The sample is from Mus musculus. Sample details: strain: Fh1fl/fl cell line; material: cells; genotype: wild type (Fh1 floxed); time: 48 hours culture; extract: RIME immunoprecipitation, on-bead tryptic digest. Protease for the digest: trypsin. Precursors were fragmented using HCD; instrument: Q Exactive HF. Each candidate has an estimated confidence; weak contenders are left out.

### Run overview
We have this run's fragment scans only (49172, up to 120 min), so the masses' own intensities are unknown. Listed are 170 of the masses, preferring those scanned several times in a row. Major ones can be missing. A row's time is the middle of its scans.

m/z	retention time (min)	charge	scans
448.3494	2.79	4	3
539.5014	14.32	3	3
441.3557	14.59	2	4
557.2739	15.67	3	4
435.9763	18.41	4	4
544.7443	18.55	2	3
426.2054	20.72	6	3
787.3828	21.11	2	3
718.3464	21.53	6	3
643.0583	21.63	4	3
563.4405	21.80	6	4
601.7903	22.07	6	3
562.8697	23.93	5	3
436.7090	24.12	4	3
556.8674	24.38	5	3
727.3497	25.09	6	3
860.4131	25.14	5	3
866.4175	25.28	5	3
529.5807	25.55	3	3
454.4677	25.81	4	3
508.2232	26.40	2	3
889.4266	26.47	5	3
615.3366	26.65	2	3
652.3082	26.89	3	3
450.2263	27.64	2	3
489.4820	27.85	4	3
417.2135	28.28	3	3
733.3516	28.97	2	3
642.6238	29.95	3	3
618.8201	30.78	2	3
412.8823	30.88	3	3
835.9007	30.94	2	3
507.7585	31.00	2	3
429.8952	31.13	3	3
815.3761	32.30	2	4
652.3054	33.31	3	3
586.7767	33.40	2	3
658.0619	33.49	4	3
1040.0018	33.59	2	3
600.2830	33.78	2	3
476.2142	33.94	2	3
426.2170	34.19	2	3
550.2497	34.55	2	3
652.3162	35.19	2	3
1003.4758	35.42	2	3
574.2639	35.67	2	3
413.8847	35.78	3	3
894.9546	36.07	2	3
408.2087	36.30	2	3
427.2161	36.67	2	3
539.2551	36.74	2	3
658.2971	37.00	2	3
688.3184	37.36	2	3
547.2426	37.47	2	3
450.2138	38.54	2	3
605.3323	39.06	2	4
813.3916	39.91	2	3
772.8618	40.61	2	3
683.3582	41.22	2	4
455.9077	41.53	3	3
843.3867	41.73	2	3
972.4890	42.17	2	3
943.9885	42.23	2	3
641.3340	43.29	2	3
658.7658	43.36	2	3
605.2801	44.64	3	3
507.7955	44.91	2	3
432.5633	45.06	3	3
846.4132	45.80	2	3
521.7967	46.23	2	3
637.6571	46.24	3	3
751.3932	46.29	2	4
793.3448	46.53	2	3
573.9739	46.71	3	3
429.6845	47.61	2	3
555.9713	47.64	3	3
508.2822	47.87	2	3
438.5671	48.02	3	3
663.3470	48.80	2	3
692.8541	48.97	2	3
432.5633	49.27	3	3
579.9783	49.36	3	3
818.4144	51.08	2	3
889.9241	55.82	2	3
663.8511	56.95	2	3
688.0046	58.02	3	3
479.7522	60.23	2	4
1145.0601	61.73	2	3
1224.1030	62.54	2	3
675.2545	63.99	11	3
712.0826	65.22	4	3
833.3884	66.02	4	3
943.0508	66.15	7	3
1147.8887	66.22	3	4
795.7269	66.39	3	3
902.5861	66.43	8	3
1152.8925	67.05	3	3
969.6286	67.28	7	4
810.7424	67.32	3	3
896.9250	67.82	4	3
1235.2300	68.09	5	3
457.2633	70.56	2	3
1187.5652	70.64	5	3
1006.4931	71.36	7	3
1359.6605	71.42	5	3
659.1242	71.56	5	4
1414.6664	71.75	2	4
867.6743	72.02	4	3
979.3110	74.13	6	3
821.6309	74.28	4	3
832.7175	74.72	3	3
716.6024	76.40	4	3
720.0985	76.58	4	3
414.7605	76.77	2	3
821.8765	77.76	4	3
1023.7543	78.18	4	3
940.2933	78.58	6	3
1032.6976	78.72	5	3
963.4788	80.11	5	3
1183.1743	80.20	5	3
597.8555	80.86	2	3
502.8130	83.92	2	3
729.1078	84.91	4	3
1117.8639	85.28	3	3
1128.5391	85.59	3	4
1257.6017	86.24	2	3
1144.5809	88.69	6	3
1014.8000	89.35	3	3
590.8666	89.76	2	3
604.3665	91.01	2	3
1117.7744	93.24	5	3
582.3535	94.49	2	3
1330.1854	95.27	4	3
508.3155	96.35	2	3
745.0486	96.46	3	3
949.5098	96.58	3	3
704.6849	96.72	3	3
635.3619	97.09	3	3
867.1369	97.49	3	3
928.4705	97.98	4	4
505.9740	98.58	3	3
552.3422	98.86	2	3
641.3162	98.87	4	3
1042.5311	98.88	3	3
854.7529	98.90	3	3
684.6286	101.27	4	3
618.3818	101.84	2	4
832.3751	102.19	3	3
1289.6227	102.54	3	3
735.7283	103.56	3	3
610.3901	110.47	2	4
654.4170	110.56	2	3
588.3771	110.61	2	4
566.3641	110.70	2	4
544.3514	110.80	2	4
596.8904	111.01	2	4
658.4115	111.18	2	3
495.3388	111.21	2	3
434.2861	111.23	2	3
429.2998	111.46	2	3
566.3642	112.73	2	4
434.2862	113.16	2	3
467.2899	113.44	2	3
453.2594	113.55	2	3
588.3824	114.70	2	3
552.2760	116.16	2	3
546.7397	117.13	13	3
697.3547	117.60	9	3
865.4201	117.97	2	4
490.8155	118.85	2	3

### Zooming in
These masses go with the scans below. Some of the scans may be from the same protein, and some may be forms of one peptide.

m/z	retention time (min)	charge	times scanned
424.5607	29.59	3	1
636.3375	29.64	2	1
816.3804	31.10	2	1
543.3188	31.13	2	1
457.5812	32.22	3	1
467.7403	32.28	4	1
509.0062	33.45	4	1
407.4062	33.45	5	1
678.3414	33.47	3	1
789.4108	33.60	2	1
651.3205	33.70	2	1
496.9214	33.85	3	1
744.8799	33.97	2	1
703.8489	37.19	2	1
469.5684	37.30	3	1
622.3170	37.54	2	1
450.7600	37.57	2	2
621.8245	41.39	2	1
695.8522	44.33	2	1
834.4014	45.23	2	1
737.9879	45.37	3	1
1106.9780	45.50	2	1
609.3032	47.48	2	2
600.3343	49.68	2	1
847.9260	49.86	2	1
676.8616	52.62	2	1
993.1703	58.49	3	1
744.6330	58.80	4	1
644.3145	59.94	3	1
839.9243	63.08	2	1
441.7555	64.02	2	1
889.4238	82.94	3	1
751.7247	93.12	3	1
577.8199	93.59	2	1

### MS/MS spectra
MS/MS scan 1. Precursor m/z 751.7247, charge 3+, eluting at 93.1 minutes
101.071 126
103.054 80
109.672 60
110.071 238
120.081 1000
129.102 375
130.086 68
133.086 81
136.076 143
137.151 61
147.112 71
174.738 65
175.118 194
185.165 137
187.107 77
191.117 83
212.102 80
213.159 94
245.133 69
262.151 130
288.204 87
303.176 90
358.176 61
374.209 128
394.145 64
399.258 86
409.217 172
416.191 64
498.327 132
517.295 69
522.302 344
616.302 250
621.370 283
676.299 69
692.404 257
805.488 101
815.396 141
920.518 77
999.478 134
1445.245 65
Peak labels:
ion	m/z
imm(F)	120.08
y4	522.30
y5	621.37
y6	692.40
y1	175.12
y3	409.22
a2	185.17
b5	498.33
y2	262.15
y7	805.49
b2	213.16
int LTAL	399.26
y8	920.52
int LM	245.13
Peptide call: VLTALLMETEDDDLAVIFSR with an M+2 precursor
ID confidence: 0.99
From: Nucleolar MIF4G domain-containing protein 1 (Nom1, Q3UFM5)

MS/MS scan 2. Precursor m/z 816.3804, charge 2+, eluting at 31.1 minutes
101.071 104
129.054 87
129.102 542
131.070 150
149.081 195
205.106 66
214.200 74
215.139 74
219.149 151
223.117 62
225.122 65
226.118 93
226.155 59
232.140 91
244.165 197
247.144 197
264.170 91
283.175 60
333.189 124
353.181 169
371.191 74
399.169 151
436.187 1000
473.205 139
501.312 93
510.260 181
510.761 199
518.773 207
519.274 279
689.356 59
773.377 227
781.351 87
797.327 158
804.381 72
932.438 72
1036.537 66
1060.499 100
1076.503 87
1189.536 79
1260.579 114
Peak labels:
ion	m/z
b3-H2O	353.18
y3	333.19
y11	1260.58
imm(Q)	101.07
y9	1060.50
y2	232.14
y10	1189.54
b3	371.19
a2	215.14
y7	804.38
y8	932.44
b2-H2O	225.12
y6	689.36
Peptide call: ELQAEQQN(+0.98)QEVTGR with an M+1 precursor
ID confidence: 0.90
From: Cingulin (Cgn, P59242)

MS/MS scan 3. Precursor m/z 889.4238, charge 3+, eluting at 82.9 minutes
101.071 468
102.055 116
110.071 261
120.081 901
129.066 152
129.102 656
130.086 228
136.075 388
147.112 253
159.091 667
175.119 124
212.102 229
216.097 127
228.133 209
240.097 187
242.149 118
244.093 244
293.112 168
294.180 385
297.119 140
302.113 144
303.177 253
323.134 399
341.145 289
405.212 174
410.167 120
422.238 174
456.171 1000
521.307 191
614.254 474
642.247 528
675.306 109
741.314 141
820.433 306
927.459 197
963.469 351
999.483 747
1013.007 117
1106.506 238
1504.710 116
Peak labels:
ion	m/z
b4	456.17
imm(F)	120.08
imm(W)	159.09
y1-H2O	129.10
b5	642.25
a5	614.25
imm(Q)	101.07
b3-H2O	323.13
y2	294.18
y16(2+)	963.47
y7	820.43
b3	341.15
y1	147.11
int QD	244.09
y1-NH3	130.09
int VQ	228.13
y4	521.31
y3-NH3	405.21
y3	422.24
int DW	302.11
b6	741.31
int QS	216.10
int LQ	242.15
y17(2+)	1013.01
imm(E)	102.06
Peptide call: (-17.03)-QTQDWVLQSFEETRDPAMVQFK
ID confidence: 0.90
From: Cingulin (Cgn, P59242)

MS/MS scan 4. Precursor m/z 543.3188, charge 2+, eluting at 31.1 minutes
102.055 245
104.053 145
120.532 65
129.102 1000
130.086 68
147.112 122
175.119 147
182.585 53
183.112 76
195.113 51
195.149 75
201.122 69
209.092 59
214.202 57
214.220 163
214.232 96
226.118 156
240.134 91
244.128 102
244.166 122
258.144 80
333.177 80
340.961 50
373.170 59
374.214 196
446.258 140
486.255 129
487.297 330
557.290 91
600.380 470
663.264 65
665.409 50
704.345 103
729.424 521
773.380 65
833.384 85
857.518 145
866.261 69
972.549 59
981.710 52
Peak labels:
ion	m/z
y6	729.42
y5	600.38
y4	487.30
imm(E)	102.06
y3	374.21
y1	175.12
y7	857.52
b4	486.26
a2	201.12
int DKE	373.17
y8	972.55
Peptide call: LDKELLAQR
ID confidence: 0.99
From: Cingulin (Cgn, P59242)
Likely interfering peptide: M(+15.99)EKEEMEEELGEK (3+, m/z 542.90): y1 147.11, y3 333.18, y4 446.26, b5 663.26, y6 704.35, y7 833.38

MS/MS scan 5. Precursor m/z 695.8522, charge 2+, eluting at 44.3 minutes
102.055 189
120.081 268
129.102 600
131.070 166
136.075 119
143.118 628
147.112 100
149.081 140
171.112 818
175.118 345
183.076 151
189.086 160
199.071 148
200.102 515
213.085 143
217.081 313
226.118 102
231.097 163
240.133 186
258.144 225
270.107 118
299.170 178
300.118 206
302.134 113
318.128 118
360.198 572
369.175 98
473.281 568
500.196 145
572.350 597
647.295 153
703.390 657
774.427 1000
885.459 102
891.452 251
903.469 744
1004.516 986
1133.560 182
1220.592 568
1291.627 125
Peak labels:
ion	m/z
y7	774.43
y9	1004.52
b2	171.11
y8	903.47
y6	703.39
a2	143.12
y5	572.35
y3	360.20
y11	1220.59
y4	473.28
y1	175.12
int SE	217.08
b3	258.14
int SET-H2O	300.12
imm(E)	102.06
b3-H2O	240.13
y10	1133.56
int LGQ	299.17
int ET	231.10
int SE-CO	189.09
int SE-H2O	199.07
int ET-H2O	213.09
y12	1291.63
int SET	318.13
int TEA	302.13
y8-H2O	885.46
b4-H2O	369.18
Peptide call: VASETEAMVLGQR
ID confidence: 0.99
From: a variant or close relative of Cingulin (Cgn, P59242)

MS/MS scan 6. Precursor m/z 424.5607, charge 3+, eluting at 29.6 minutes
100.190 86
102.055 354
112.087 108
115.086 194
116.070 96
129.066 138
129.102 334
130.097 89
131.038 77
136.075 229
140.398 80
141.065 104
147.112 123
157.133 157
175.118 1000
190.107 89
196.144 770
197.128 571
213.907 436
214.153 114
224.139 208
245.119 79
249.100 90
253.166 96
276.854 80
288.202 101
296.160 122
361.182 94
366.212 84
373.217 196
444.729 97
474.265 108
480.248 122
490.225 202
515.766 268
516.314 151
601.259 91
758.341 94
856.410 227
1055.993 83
Peak labels:
ion	m/z
y1	175.12
imm(E)	102.06
y9(2+)	515.77
b2-H2O	224.14
y4	490.23
b3-NH3	296.16
y8(2+)	480.25
a2	214.15
imm(R-NH3)	112.09
y7(2+)	444.73
y3	361.18
y6-NH3	758.34
y5-H2O	601.26
b4-H2O	366.21
Peptide call: QLAALREEADR
ID confidence: 0.99
From: Cingulin (Cgn, P59242)

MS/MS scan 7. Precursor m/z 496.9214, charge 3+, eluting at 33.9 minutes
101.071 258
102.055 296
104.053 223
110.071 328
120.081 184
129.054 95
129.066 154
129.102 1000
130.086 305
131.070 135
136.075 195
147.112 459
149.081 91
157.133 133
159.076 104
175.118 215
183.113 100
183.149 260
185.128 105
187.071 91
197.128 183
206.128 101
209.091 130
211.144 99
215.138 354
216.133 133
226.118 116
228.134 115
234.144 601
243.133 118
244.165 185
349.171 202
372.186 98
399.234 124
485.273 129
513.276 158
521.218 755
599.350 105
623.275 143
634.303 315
Peak labels:
ion	m/z
y1-H2O	129.10
y5	521.22
y2	234.14
y1	147.11
y6	634.30
y1-NH3	130.09
imm(E)	102.06
imm(Q)	101.07
y3	349.17
y2-H2O	216.13
b4	485.27
b2	228.13
int NKE	372.19
Peptide call: LNKELEQIGDDSK
ID confidence: 0.99
From: Cingulin (Cgn, P59242)

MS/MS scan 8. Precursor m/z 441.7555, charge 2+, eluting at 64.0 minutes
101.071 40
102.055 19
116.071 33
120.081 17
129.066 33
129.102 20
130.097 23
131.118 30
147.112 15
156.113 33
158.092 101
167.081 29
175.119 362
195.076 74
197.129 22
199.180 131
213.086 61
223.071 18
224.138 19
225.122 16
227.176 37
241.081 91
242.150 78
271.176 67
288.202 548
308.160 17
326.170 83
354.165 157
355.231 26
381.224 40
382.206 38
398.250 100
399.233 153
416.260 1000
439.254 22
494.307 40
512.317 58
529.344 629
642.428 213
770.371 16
Peak labels:
ion	m/z
y3	416.26
y4	529.34
y2	288.20
y1	175.12
y5	642.43
b3	354.17
y3-NH3	399.23
int LL-CO	199.18
y1-NH3	158.09
y3-H2O	398.25
b2	241.08
a3	326.17
int LQ	242.15
y2-NH3	271.18
a2	213.09
y4-NH3	512.32
imm(Q)	101.07
int LL	227.18
int LLQ	355.23
imm(E)	102.06
b2-H2O	223.07
Peptide call: (-17.03)-QELLQLR
ID confidence: 0.99
From: Cingulin (Cgn, P59242) (or a close relative)

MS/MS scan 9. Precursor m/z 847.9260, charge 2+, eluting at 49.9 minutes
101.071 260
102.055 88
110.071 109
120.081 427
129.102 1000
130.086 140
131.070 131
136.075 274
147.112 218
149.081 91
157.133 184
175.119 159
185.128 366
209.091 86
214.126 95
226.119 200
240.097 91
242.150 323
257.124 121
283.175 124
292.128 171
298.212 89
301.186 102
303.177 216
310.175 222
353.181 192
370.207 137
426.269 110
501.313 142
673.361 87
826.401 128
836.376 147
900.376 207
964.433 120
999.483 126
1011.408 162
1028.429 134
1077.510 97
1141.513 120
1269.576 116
Peak labels:
ion	m/z
y1-H2O	129.10
b2	185.13
imm(Y)	136.08
imm(Q)	101.07
y2	310.18
y1	147.11
y7	900.38
a2	157.13
y8-NH3	1011.41
y7-CH4SO	836.38
y1-NH3	130.09
int LQQ	370.21
y8	1028.43
y9	1141.51
y8-CH4SO	964.43
y10	1269.58
b4	426.27
b3	298.21
imm(E)	102.06
Peptide call: LALQQLQAQM(+15.99)EDYK
ID confidence: 0.99
From: Cingulin (Cgn, P59242)

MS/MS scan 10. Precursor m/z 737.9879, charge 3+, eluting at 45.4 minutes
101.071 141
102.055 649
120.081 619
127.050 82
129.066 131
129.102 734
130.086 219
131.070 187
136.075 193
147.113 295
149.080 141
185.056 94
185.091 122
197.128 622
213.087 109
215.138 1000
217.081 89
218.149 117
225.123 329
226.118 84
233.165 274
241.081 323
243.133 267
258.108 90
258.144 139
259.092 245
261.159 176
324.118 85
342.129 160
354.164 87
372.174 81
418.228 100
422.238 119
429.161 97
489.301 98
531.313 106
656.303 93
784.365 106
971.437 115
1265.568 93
Peak labels:
ion	m/z
a2	215.14
y1-H2O	129.10
a1	102.06
imm(F)	120.08
b2-H2O	225.12
int EE-H2O	241.08
y1	147.11
b2	243.13
int EE	259.09
y1-NH3	130.09
imm(Q)	101.07
y2-NH3	258.14
y3	422.24
y6	784.37
y10	1265.57
y5	656.30
int SE	217.08
b3-H2O	354.16
b3	372.17
Peptide call: ELEETSEETGHWQSM(+15.99)FQK
ID confidence: 0.90
From: Cingulin (Cgn, P59242)

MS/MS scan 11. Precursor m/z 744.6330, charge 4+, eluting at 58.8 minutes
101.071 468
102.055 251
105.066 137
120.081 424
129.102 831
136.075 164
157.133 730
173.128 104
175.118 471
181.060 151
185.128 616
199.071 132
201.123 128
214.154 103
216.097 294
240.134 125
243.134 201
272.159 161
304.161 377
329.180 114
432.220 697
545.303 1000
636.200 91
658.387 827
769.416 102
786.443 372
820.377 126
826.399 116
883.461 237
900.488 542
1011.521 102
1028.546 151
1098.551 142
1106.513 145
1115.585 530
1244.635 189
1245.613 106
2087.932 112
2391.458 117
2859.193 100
Peak labels:
ion	m/z
y4	545.30
y5	658.39
a2	157.13
y3	432.22
b2	185.13
y7	900.49
y9	1115.59
y1	175.12
imm(Q)	101.07
imm(F)	120.08
y2	304.16
y6	786.44
int SQ	216.10
imm(E)	102.06
y7-NH3	883.46
int LE	243.13
b3	272.16
y8	1028.55
y9-NH3	1098.55
int SL	201.12
b8	820.38
int LSQ	329.18
int SL-CO	173.13
y8-NH3	1011.52
y6-NH3	769.42
Peptide call: LASSEGFQKPSASLSQLESQNQLLQER
ID confidence: 0.99
From: Cingulin (Cgn, P59242)

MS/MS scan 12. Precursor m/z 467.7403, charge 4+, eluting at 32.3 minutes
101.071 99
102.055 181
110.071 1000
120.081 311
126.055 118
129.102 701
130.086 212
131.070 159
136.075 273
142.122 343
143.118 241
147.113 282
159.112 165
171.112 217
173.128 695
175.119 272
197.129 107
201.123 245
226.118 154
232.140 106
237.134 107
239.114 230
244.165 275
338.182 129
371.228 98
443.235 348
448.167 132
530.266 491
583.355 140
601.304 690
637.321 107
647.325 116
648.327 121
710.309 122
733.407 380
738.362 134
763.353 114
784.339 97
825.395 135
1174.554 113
Peak labels:
ion	m/z
imm(H)	110.07
int VT-CO	173.13
y6	601.30
y5	530.27
y4	443.24
imm(F)	120.08
y1	175.12
int VT	201.12
a2	143.12
int TH	239.11
b2	171.11
y8	825.40
y7	738.36
int VTH	338.18
y11	1174.55
y12(2+)	637.32
int HV	237.13
Peptide call: LGSVTHVTTFSHASPGNR
ID confidence: 0.99
From: Smoothelin (Smtn, Q921U8)

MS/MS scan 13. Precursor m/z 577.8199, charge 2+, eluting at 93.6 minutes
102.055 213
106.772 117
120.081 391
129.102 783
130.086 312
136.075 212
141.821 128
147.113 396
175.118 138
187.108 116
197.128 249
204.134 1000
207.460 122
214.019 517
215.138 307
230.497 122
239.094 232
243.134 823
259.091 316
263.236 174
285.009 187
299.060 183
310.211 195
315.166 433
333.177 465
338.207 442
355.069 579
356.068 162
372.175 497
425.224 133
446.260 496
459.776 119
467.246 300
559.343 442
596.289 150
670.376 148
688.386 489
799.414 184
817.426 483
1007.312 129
Peak labels:
ion	m/z
y2	204.13
b2	243.13
y1-H2O	129.10
y4	446.26
y6	688.39
y3	333.18
b3-H2O	338.21
y5	559.34
y3-H2O	315.17
y1	147.11
y1-NH3	130.09
a2	215.14
b4	467.25
a1	102.06
y7	799.41
b5	596.29
y6-H2O	670.38
y2-NH3	187.11
Peptide call: ELLE(-18.01)ELLEGK
ID confidence: 0.50
Could also be: E(-18.01)LLEELLEGK [0.15]; ELLEE(-18.01)LLEGK [0.10]
These differ only in where the modification sits.
From: Cingulin (Cgn, P59242), if the peptide is right

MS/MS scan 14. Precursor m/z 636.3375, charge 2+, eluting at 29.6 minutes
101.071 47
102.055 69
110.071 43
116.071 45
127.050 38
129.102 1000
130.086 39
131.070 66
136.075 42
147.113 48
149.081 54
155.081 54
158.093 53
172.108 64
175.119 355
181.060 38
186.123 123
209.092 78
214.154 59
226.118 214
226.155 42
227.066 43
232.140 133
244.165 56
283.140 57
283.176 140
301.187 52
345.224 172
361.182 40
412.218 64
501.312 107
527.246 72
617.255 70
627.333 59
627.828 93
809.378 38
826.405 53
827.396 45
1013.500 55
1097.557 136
Peak labels:
ion	m/z
y1	175.12
b10	1097.56
precursor-NH3(2+)	627.83
imm(E)	102.06
a2	214.15
precursor-H2O(2+)	627.33
y9-NH3	1013.50
y1-NH3	158.09
a1	101.07
y3	361.18
Peptide call: QLAALREEADR
ID confidence: 0.60
From: Cingulin (Cgn, P59242), if the peptide is right

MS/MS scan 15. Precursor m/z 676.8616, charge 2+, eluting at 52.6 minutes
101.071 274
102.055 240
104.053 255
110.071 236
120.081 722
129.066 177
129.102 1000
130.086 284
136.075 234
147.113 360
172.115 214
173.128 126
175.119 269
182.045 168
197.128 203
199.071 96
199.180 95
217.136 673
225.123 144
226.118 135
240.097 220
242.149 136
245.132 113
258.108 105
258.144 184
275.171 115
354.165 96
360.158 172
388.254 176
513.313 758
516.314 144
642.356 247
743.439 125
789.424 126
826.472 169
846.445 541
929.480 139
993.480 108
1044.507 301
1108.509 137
Peak labels:
ion	m/z
y1-H2O	129.10
y1	147.11
y1-NH3	130.09
imm(Q)	101.07
imm(E)	102.06
a2	197.13
y2-NH3	258.14
y3	388.25
y4	516.31
b2	225.12
y6	743.44
y2	275.17
b3	354.17
Peptide call: E(-18.01)LEQQNLQLQK
ID confidence: 0.45
Could also be: ELE(-18.01)QQNLQLQK [0.40]
These differ only in where the modification sits.
From: Cingulin (Cgn, P59242)

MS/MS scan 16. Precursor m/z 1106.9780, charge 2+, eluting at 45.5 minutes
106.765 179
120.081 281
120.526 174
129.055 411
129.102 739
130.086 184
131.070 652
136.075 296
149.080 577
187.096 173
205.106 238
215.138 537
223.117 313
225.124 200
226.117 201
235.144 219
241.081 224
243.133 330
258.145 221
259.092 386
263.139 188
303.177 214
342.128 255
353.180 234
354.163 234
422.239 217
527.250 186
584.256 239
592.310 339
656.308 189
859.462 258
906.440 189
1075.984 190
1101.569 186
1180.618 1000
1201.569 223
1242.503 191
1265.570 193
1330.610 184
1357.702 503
Peak labels:
ion	m/z
y1-H2O	129.10
a2	215.14
y5-CH4SO	592.31
b2	243.13
imm(F)	120.08
b5-H2O	584.26
b3-H2O	354.16
y10-CH4SO	1201.57
y2-NH3	258.15
y3	422.24
b2-H2O	225.12
y10	1265.57
b11	1242.50
y5	656.31
y7-CH4SO	906.44
y11-CH4SO	1330.61
y1-NH3	130.09
Peptide call: ELEETSEETGHWQSM(+15.99)FQK with an M+1 precursor
ID confidence: 0.90
From: Cingulin (Cgn, P59242)

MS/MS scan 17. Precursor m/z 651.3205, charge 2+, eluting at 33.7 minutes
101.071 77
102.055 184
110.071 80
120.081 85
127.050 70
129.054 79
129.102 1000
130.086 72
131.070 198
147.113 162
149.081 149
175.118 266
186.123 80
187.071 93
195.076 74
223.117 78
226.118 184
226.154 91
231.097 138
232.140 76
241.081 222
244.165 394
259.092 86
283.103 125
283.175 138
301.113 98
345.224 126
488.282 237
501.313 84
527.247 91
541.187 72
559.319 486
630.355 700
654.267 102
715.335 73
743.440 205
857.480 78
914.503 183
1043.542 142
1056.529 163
Peak labels:
ion	m/z
y5	630.36
y4	559.32
y1	175.12
y3	488.28
b2-H2O	241.08
y6	743.44
a1	102.06
y8	914.50
y9	1043.54
a2	231.10
int EGN-H2O	283.10
b6-H2O	654.27
int EGN	301.11
int EG	187.07
b2	259.09
y7	857.48
b5-H2O	541.19
Peptide call: EEEGNLAAAK(+114.03)R
ID confidence: 0.90
From: Cingulin (Cgn, P59242)

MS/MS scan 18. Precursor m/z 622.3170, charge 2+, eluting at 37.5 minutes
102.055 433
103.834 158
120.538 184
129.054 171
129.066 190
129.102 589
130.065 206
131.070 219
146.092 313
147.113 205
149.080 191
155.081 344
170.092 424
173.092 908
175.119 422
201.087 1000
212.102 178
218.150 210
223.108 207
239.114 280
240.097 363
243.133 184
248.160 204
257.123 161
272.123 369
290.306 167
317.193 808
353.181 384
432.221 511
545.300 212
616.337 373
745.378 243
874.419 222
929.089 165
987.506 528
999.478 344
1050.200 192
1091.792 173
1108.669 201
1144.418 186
Peak labels:
ion	m/z
y3	317.19
y9	987.51
y4	432.22
imm(E)	102.06
y1	175.12
b3-NH3	353.18
y6	616.34
b2-NH3	240.10
b2-H2O	239.11
y7	745.38
y8	874.42
y5	545.30
b2	257.12
Peptide call: QQLEEALN(+0.98)AAR
ID confidence: 0.99
From: a variant or close relative of Cingulin (Cgn, P59242)

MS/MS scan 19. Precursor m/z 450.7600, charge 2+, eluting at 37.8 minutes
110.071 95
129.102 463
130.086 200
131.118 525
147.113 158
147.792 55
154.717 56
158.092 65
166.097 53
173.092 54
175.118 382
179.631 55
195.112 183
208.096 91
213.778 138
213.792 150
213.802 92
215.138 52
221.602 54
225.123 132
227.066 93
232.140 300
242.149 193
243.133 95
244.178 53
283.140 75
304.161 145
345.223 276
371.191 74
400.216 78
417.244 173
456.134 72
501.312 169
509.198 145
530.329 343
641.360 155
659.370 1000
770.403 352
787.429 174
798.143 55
Peak labels:
ion	m/z
y5	659.37
y1	175.12
y6-NH3	770.40
y4	530.33
b2	242.15
y6	787.43
y3	417.24
y5-H2O	641.36
y2	304.16
b2-NH3	225.12
int EL	243.13
y3-NH3	400.22
b3	371.19
y1-NH3	158.09
int EL-CO	215.14
Peptide call: LQELLER
ID confidence: 0.90
Could also be: LQEILER [0.05]
I/L variants: identical fragment masses.
From: Cingulin (Cgn, P59242) (or a close relative)

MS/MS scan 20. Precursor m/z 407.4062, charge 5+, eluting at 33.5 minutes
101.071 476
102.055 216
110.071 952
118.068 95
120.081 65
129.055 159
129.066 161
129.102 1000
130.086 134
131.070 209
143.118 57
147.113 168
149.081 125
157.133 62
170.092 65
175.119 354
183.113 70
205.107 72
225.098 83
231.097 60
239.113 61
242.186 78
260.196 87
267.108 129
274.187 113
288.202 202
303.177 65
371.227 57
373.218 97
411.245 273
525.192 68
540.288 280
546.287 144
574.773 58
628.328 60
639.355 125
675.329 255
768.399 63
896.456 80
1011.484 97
Peak labels:
ion	m/z
imm(H)	110.07
a2	101.07
y1	175.12
y4	540.29
y3	411.25
imm(E)	102.06
b2	129.07
int EH	267.11
y5	639.36
y2	274.19
y8	1011.48
int SH	225.10
y7	896.46
int LK	242.19
y6	768.40
int EH-CO	239.11
b6	628.33
y9(2+)	574.77
int LKE	371.23
Peptide call: GALKEEVASHDQEVEHVR
ID confidence: 0.99
From: Cingulin (Cgn, P59242)

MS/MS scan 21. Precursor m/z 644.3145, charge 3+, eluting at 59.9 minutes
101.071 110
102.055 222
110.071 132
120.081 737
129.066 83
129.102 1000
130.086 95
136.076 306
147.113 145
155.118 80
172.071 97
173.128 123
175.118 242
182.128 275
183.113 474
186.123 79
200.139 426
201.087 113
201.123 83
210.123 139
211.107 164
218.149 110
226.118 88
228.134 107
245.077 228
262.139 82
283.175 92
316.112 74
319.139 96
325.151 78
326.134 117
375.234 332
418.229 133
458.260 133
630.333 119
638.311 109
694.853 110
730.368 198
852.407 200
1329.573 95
Peak labels:
ion	m/z
a2	200.14
y3	375.23
y1	175.12
imm(E)	102.06
y14(2+)	852.41
y12(2+)	730.37
b2-NH3	211.11
b2-H2O	210.12
y10(2+)	630.33
b3-NH3	326.13
y11(2+)	694.85
a1	101.07
precursor-H2O(3+)	638.31
b2	228.13
b3-H2O	325.15
int DEA	316.11
Peptide call: QVDEAEEEIERLDSLR
ID confidence: 0.90
From: Cingulin (Cgn, P59242)

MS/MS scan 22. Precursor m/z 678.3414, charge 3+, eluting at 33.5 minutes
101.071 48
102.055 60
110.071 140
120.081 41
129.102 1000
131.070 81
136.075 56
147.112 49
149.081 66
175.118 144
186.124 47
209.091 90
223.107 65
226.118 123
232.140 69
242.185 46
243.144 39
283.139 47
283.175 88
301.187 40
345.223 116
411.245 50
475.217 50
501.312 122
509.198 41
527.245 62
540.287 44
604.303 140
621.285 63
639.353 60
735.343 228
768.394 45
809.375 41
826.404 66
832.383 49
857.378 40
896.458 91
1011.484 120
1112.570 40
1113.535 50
Same neutral mass as scan 20, in a different charge state and at about the same time. Recurring here: scan 20's y1, y3, y4, y5, y6, y7 and y8.
Peak labels:
ion	m/z
y1	175.12
imm(H)	110.07
y8	1011.48
y7	896.46
y5	639.35
imm(E)	102.06
y3	411.25
y14(2+)	832.38
a2	101.07
y6	768.39
y4	540.29
Peptide call: GALKEEVASHDQEVEHVR
ID confidence: 0.90
From: Cingulin (Cgn, P59242)

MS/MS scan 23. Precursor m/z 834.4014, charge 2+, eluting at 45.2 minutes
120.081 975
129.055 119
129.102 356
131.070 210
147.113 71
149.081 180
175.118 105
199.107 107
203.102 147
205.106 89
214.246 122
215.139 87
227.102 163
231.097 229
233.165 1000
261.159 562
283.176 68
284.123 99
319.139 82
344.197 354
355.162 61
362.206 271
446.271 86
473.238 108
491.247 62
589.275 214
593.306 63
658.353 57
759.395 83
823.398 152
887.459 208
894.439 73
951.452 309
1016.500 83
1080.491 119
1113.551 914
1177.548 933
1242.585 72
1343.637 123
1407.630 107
Peak labels:
ion	m/z
a2	233.17
imm(F)	120.08
y11	1177.55
y11-CH4SO	1113.55
b2	261.16
b3-H2O	344.20
y9	951.45
b3	362.21
int TE	231.10
y11(2+)	589.28
y9-CH4SO	887.46
int EP	227.10
y7	823.40
int TE-CO	203.10
y13-CH4SO	1343.64
y10	1080.49
b4-H2O	473.24
int EP-CO	199.11
y13	1407.63
y1	175.12
int PEG	284.12
int IT	215.14
y4	446.27
y10-CH4SO	1016.50
y7-CH4SO	759.40
y8	894.44
y12-CH4SO	1242.59
y5	593.31
b4	491.25
int PEGA	355.16
y6-CH4SO	658.35
Peptide call: FITEPEGATEM(+15.99)GTLR
ID confidence: 0.99
From: Cingulin (Cgn, P59242)

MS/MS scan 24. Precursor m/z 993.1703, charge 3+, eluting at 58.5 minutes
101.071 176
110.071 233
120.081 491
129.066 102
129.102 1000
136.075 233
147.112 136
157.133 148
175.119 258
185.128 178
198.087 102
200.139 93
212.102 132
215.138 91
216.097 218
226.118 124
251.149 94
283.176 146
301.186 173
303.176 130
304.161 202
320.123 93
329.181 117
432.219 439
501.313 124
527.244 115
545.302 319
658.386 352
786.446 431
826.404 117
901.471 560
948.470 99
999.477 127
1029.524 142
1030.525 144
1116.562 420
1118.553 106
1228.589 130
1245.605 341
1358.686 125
Peak labels:
ion	m/z
y7	901.47
imm(F)	120.08
y3	432.22
y6	786.45
y9	1116.56
y5	658.39
y10	1245.61
y4	545.30
y1	175.12
int SQ	216.10
y2	304.16
b2	185.13
imm(Q)	101.07
a2	157.13
y8 iso1	1030.53
y8	1029.52
y11	1358.69
int LSQ	329.18
b6-H2O	527.24
int SQ-H2O	198.09
b9	948.47
Peptide call: LASSEGFQKPSASLSQLESQN(+0.98)QLLQER with an M+1 precursor
ID confidence: 0.90
From: Cingulin (Cgn, P59242)

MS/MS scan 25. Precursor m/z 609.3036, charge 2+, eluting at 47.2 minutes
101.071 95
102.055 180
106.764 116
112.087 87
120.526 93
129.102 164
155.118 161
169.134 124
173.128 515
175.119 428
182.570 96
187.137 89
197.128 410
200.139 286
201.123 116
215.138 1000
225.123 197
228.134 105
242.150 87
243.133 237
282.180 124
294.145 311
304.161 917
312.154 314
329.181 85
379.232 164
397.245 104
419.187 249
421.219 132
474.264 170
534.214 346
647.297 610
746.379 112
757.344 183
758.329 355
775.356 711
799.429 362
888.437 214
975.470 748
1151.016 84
Peak labels:
ion	m/z
a2	215.14
y2	304.16
y8	975.47
y6	775.36
y5	647.30
int LS-CO	173.13
y1	175.12
y6-NH3	758.33
y4	534.21
b3-H2O	312.15
y3	419.19
b2	243.13
y7	888.44
b2-H2O	225.12
y6-H2O	757.34
a1	102.06
int LS	201.12
imm(Q)	101.07
imm(R-NH3)	112.09
int IQ	242.15
int SIQ	329.18
Peptide call: ELSIQIDDER
ID confidence: 0.99
From: Cingulin (Cgn, P59242)

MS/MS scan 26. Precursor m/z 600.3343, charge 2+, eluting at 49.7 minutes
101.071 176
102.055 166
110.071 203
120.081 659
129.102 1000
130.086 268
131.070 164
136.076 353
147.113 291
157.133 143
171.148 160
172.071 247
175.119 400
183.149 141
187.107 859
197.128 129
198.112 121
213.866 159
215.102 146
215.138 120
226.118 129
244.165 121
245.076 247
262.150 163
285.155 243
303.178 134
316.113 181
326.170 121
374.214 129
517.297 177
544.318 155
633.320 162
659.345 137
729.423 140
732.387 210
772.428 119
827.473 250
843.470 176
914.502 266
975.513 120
Peak labels:
ion	m/z
y1	175.12
y9	914.50
b2	172.07
b3	285.16
y8	843.47
y5	544.32
y6	659.35
y7	772.43
Peptide call: NGLAALDANIAR with an M+1 precursor
ID confidence: 0.90

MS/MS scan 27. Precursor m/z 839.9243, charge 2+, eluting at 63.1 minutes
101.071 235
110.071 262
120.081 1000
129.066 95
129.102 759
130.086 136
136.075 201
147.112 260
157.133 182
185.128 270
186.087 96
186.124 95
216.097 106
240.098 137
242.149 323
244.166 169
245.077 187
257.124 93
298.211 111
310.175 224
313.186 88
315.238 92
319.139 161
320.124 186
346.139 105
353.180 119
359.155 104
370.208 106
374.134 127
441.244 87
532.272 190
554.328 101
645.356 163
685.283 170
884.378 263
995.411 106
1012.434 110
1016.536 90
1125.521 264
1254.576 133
Against scan 9, the neutral mass is about 16.00 Da lighter. Recurring here: that scan's b2, b3, y1 and y2. Shifted by that mass: scan 9's y7 to 884.38, y8 to 1012.43, y9 to 1125.52.
Peak labels:
ion	m/z
y1-H2O	129.10
b2	185.13
y9	1125.52
y7	884.38
y1	147.11
imm(Q)	101.07
y2	310.18
imm(Y)	136.08
a2	157.13
y5	685.28
y1-NH3	130.09
b3	298.21
y8	1012.43
y8-NH3	995.41
int LQQ	370.21
b5	554.33
int ALQ	313.19
int ALQQ	441.24
Peptide call: LALQQLQAQMEDYK
ID confidence: 0.99
From: Cingulin (Cgn, P59242)

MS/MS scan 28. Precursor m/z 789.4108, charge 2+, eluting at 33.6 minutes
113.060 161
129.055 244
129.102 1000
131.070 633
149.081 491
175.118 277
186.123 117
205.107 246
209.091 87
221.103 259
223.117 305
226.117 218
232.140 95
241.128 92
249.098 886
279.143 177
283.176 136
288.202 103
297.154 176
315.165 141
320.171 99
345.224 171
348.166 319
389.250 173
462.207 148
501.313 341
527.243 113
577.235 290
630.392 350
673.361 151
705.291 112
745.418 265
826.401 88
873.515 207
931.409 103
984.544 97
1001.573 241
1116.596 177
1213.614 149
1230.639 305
Peak labels:
ion	m/z
b2	249.10
y5	630.39
b3	348.17
y10	1230.64
b5	577.24
y1	175.12
y6	745.42
a2	221.10
y8	1001.57
y7	873.52
y9	1116.60
y3	389.25
y10-NH3	1213.61
b4	462.21
b6	705.29
y2	288.20
a3	320.17
y8-NH3	984.54
Peptide call: (-17.03)-QHVNDQKDQLTLR
ID confidence: 0.90
From: Cingulin (Cgn, P59242)

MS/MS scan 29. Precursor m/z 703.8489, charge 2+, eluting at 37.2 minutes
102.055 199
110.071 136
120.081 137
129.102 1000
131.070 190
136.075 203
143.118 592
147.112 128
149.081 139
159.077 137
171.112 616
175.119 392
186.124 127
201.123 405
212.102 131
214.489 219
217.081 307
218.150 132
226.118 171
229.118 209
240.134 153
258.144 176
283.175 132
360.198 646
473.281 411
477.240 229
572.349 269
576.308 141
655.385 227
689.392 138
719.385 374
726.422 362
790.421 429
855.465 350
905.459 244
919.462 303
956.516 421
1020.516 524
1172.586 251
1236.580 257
Compared with scan 5, this peptide measures about 15.99 Da heavier. Shared peaks include that scan's b2, b3, y1, y3, y4 and y5. Shifted by that mass: that scan's y6 to 719.39, y7 to 790.42, y8 to 919.46, y9 to 1020.52, y11 to 1236.58.
Peak labels:
ion	m/z
y3	360.20
b2	171.11
a2	143.12
y9	1020.52
y7	790.42
y9-CH4SO	956.52
y4	473.28
y1	175.12
y6	719.39
y7-CH4SO	726.42
y8-CH4SO	855.47
int SE	217.08
y8	919.46
y5	572.35
y11	1236.58
y11-CH4SO	1172.59
y6-CH4SO	655.39
imm(E)	102.06
b3	258.14
b3-H2O	240.13
int AS	159.08
Peptide call: VASETEAM(+15.99)VLGQR
ID confidence: 0.99
From: a variant or close relative of Cingulin (Cgn, P59242)

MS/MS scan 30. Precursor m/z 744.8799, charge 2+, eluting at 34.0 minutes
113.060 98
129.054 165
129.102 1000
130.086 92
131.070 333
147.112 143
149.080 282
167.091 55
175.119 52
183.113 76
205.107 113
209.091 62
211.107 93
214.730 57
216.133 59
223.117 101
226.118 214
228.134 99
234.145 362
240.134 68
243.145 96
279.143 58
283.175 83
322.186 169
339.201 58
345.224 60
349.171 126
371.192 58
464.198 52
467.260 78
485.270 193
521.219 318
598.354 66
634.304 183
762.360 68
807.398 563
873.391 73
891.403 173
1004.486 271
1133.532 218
The same neutral mass as scan 7, at another charge and at about the same time. Shared peaks include that scan's b2, b4, y1, y2, y3, y5 and y6.
Peak labels:
ion	m/z
y1-H2O	129.10
y2	234.15
y5	521.22
y9	1004.49
y10	1133.53
b4	485.27
y6	634.30
y8	891.40
y1	147.11
y3	349.17
b2	228.13
int NK	243.15
b2-NH3	211.11
y1-NH3	130.09
b4-H2O	467.26
y8-H2O	873.39
y7	762.36
b5	598.35
y2-H2O	216.13
int LEQ	371.19
b3-NH3	339.20
y4	464.20
Peptide call: LNKELEQIGDDSK
ID confidence: 0.99
From: Cingulin (Cgn, P59242)

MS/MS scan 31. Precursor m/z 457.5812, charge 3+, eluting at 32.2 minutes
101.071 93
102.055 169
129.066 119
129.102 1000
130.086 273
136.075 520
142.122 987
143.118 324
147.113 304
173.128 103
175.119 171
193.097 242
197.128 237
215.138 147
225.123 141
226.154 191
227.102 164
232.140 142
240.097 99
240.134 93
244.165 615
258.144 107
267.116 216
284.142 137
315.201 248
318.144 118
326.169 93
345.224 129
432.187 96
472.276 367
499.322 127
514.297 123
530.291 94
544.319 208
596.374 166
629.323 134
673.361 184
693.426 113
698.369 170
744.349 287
Peak labels:
ion	m/z
y1-H2O	129.10
imm(Y)	136.08
y4	472.28
y1	147.11
y1-NH3	130.09
b6	673.36
y6	698.37
imm(E)	102.06
int PGY	318.14
y2-H2O	258.14
int PGYN	432.19
int EPV	326.17
Peptide call: KIPGYNPEPVEK
ID confidence: 0.90
From: Nucleolar MIF4G domain-containing protein 1 (Nom1, Q3UFM5)

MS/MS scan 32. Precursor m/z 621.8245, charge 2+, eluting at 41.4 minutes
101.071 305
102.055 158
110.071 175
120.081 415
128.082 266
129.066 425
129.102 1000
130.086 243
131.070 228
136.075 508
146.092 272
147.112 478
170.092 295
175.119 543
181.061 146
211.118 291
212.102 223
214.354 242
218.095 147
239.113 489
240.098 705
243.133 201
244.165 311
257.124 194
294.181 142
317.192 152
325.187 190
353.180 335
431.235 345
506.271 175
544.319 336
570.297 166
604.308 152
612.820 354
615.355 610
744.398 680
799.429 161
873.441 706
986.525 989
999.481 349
Relative to scan 18, the neutral mass is about 0.99 Da lighter. The peaks in common include scan 18's b2, y1 and y3. Moved by the same mass: that scan's y4 to 431.24, y5 to 544.32, y6 to 615.36, y7 to 744.40, y8 to 873.44.
Peak labels:
ion	m/z
y9	986.53
y8	873.44
b2-NH3	240.10
y7	744.40
y6	615.36
y1	175.12
b2-H2O	239.11
precursor-H2O(2+)	612.82
y4	431.24
y5	544.32
b3-NH3	353.18
a1	101.07
int LE	243.13
b2	257.12
imm(E)	102.06
y3	317.19
Peptide call: QQLEEALNAAR
ID confidence: 0.99
From: a variant or close relative of Cingulin (Cgn, P59242)

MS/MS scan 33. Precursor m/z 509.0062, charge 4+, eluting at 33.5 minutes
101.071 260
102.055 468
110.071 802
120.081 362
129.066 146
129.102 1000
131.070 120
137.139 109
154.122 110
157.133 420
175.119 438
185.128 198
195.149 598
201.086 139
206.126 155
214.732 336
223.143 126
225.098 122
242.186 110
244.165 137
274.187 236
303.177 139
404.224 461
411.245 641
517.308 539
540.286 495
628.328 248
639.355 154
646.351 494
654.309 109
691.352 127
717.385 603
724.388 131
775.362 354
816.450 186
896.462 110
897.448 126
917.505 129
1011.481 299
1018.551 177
Same neutral mass as scan 20, in a different charge state and at about the same time. Recurring here: that scan's b6, y1, y2, y3, y4, y5, y7 and y8.
Peak labels:
ion	m/z
imm(H)	110.07
y3	411.25
y4	540.29
imm(E)	102.06
y1	175.12
y8	1011.48
a2	101.07
b6	628.33
y2	274.19
y3(2+)	206.13
y5	639.36
b2	129.07
y7	896.46
Peptide call: GALKEEVASHDQEVEHVR
ID confidence: 0.99
From: Cingulin (Cgn, P59242)
Likely interfering peptide: LAQGHTTVAELTQR (3+, m/z 508.94): b2 185.13, y2 303.18, y3 404.22, y4 517.31, y5 646.35, y6 717.39, y7 816.45, y8 917.51, y9 1018.55

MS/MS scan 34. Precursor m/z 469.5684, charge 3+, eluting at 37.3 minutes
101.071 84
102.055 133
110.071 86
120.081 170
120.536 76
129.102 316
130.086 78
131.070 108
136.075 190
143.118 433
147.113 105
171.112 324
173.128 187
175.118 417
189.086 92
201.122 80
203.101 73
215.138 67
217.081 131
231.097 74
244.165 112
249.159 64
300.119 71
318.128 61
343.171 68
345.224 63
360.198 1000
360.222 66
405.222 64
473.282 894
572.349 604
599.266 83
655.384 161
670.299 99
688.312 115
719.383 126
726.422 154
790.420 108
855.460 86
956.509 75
Same neutral mass as scan 29, at another charge and at about the same time. The peaks in common include that scan's b2, y1, y3, y4, y5, y6 and y7.
Peak labels:
ion	m/z
y3	360.20
y4	473.28
y5	572.35
a2	143.12
y1	175.12
b2	171.11
y6-CH4SO	655.38
y7-CH4SO	726.42
imm(E)	102.06
int SE	217.08
y6	719.38
b7	688.31
y7	790.42
b7-H2O	670.30
int SE-CO	189.09
y8-CH4SO	855.46
imm(Q)	101.07
b6-H2O	599.27
y9-CH4SO	956.51
int ET	231.10
int ET-CO	203.10
int SET-H2O	300.12
y3-NH3	343.17
int SET	318.13
Peptide call: VASETEAM(+15.99)VLGQR
ID confidence: 0.99
From: a variant or close relative of Cingulin (Cgn, P59242)

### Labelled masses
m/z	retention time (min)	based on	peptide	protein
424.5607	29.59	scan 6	QLAALREEADR	Cgn
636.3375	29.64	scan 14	QLAALREEADR (uncertain)	Cgn, if the peptide is right
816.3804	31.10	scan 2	ELQAEQQN(+0.98)QEVTGR with an M+1 precursor	Cgn
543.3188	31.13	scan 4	LDKELLAQR	Cgn
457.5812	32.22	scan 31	KIPGYNPEPVEK	Nom1
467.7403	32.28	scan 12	LGSVTHVTTFSHASPGNR	Smtn
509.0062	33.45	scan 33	GALKEEVASHDQEVEHVR	Cgn
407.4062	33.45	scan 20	GALKEEVASHDQEVEHVR	Cgn
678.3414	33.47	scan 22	GALKEEVASHDQEVEHVR	Cgn
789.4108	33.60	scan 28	(-17.03)-QHVNDQKDQLTLR	Cgn
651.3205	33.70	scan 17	EEEGNLAAAK(+114.03)R	Cgn
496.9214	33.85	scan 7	LNKELEQIGDDSK	Cgn
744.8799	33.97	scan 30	LNKELEQIGDDSK	Cgn
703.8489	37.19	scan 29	VASETEAM(+15.99)VLGQR	a variant or close relative of Cgn
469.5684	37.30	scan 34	VASETEAM(+15.99)VLGQR	a variant or close relative of Cgn
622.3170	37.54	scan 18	QQLEEALN(+0.98)AAR	a variant or close relative of Cgn
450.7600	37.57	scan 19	LQELLER	Cgn (or a close relative)
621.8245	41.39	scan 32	QQLEEALNAAR	a variant or close relative of Cgn
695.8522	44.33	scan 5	VASETEAMVLGQR	a variant or close relative of Cgn
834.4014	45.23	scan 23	FITEPEGATEM(+15.99)GTLR	Cgn
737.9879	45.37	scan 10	ELEETSEETGHWQSM(+15.99)FQK	Cgn
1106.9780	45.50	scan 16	ELEETSEETGHWQSM(+15.99)FQK with an M+1 precursor	Cgn
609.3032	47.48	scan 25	ELSIQIDDER	Cgn
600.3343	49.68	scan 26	NGLAALDANIAR with an M+1 precursor	-
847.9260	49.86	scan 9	LALQQLQAQM(+15.99)EDYK	Cgn
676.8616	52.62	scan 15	E(-18.01)LEQQNLQLQK (site uncertain)	Cgn
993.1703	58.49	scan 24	LASSEGFQKPSASLSQLESQN(+0.98)QLLQER with an M+1 precursor	Cgn
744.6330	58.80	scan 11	LASSEGFQKPSASLSQLESQNQLLQER	Cgn
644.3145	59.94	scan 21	QVDEAEEEIERLDSLR	Cgn
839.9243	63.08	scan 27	LALQQLQAQMEDYK	Cgn
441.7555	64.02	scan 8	(-17.03)-QELLQLR	Cgn (or a close relative)
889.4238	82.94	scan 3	(-17.03)-QTQDWVLQSFEETRDPAMVQFK	Cgn
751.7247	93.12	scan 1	VLTALLMETEDDDLAVIFSR with an M+2 precursor	Nom1
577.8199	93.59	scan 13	ELLE(-18.01)ELLEGK (only a guess)	Cgn, if the peptide is right

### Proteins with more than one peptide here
- Scans 1 and 31: 2 peptides of Nucleolar MIF4G domain-containing protein 1 (Nom1, Q3UFM5). These scans cover residues 556-567 and 778-797 of its 854 residues.
- Scans 2, 3, 4, 5, 6, 7, 8, 9, 10, 11, 15, 16, 17, 18, 19, 20, 21, 22, 23, 24, 25, 27, 28, 29, 30, 32, 33 and 34: 19 peptides of Cingulin (Cgn, P59242) or of its close relatives. Scans 13 and 14 may belong here too.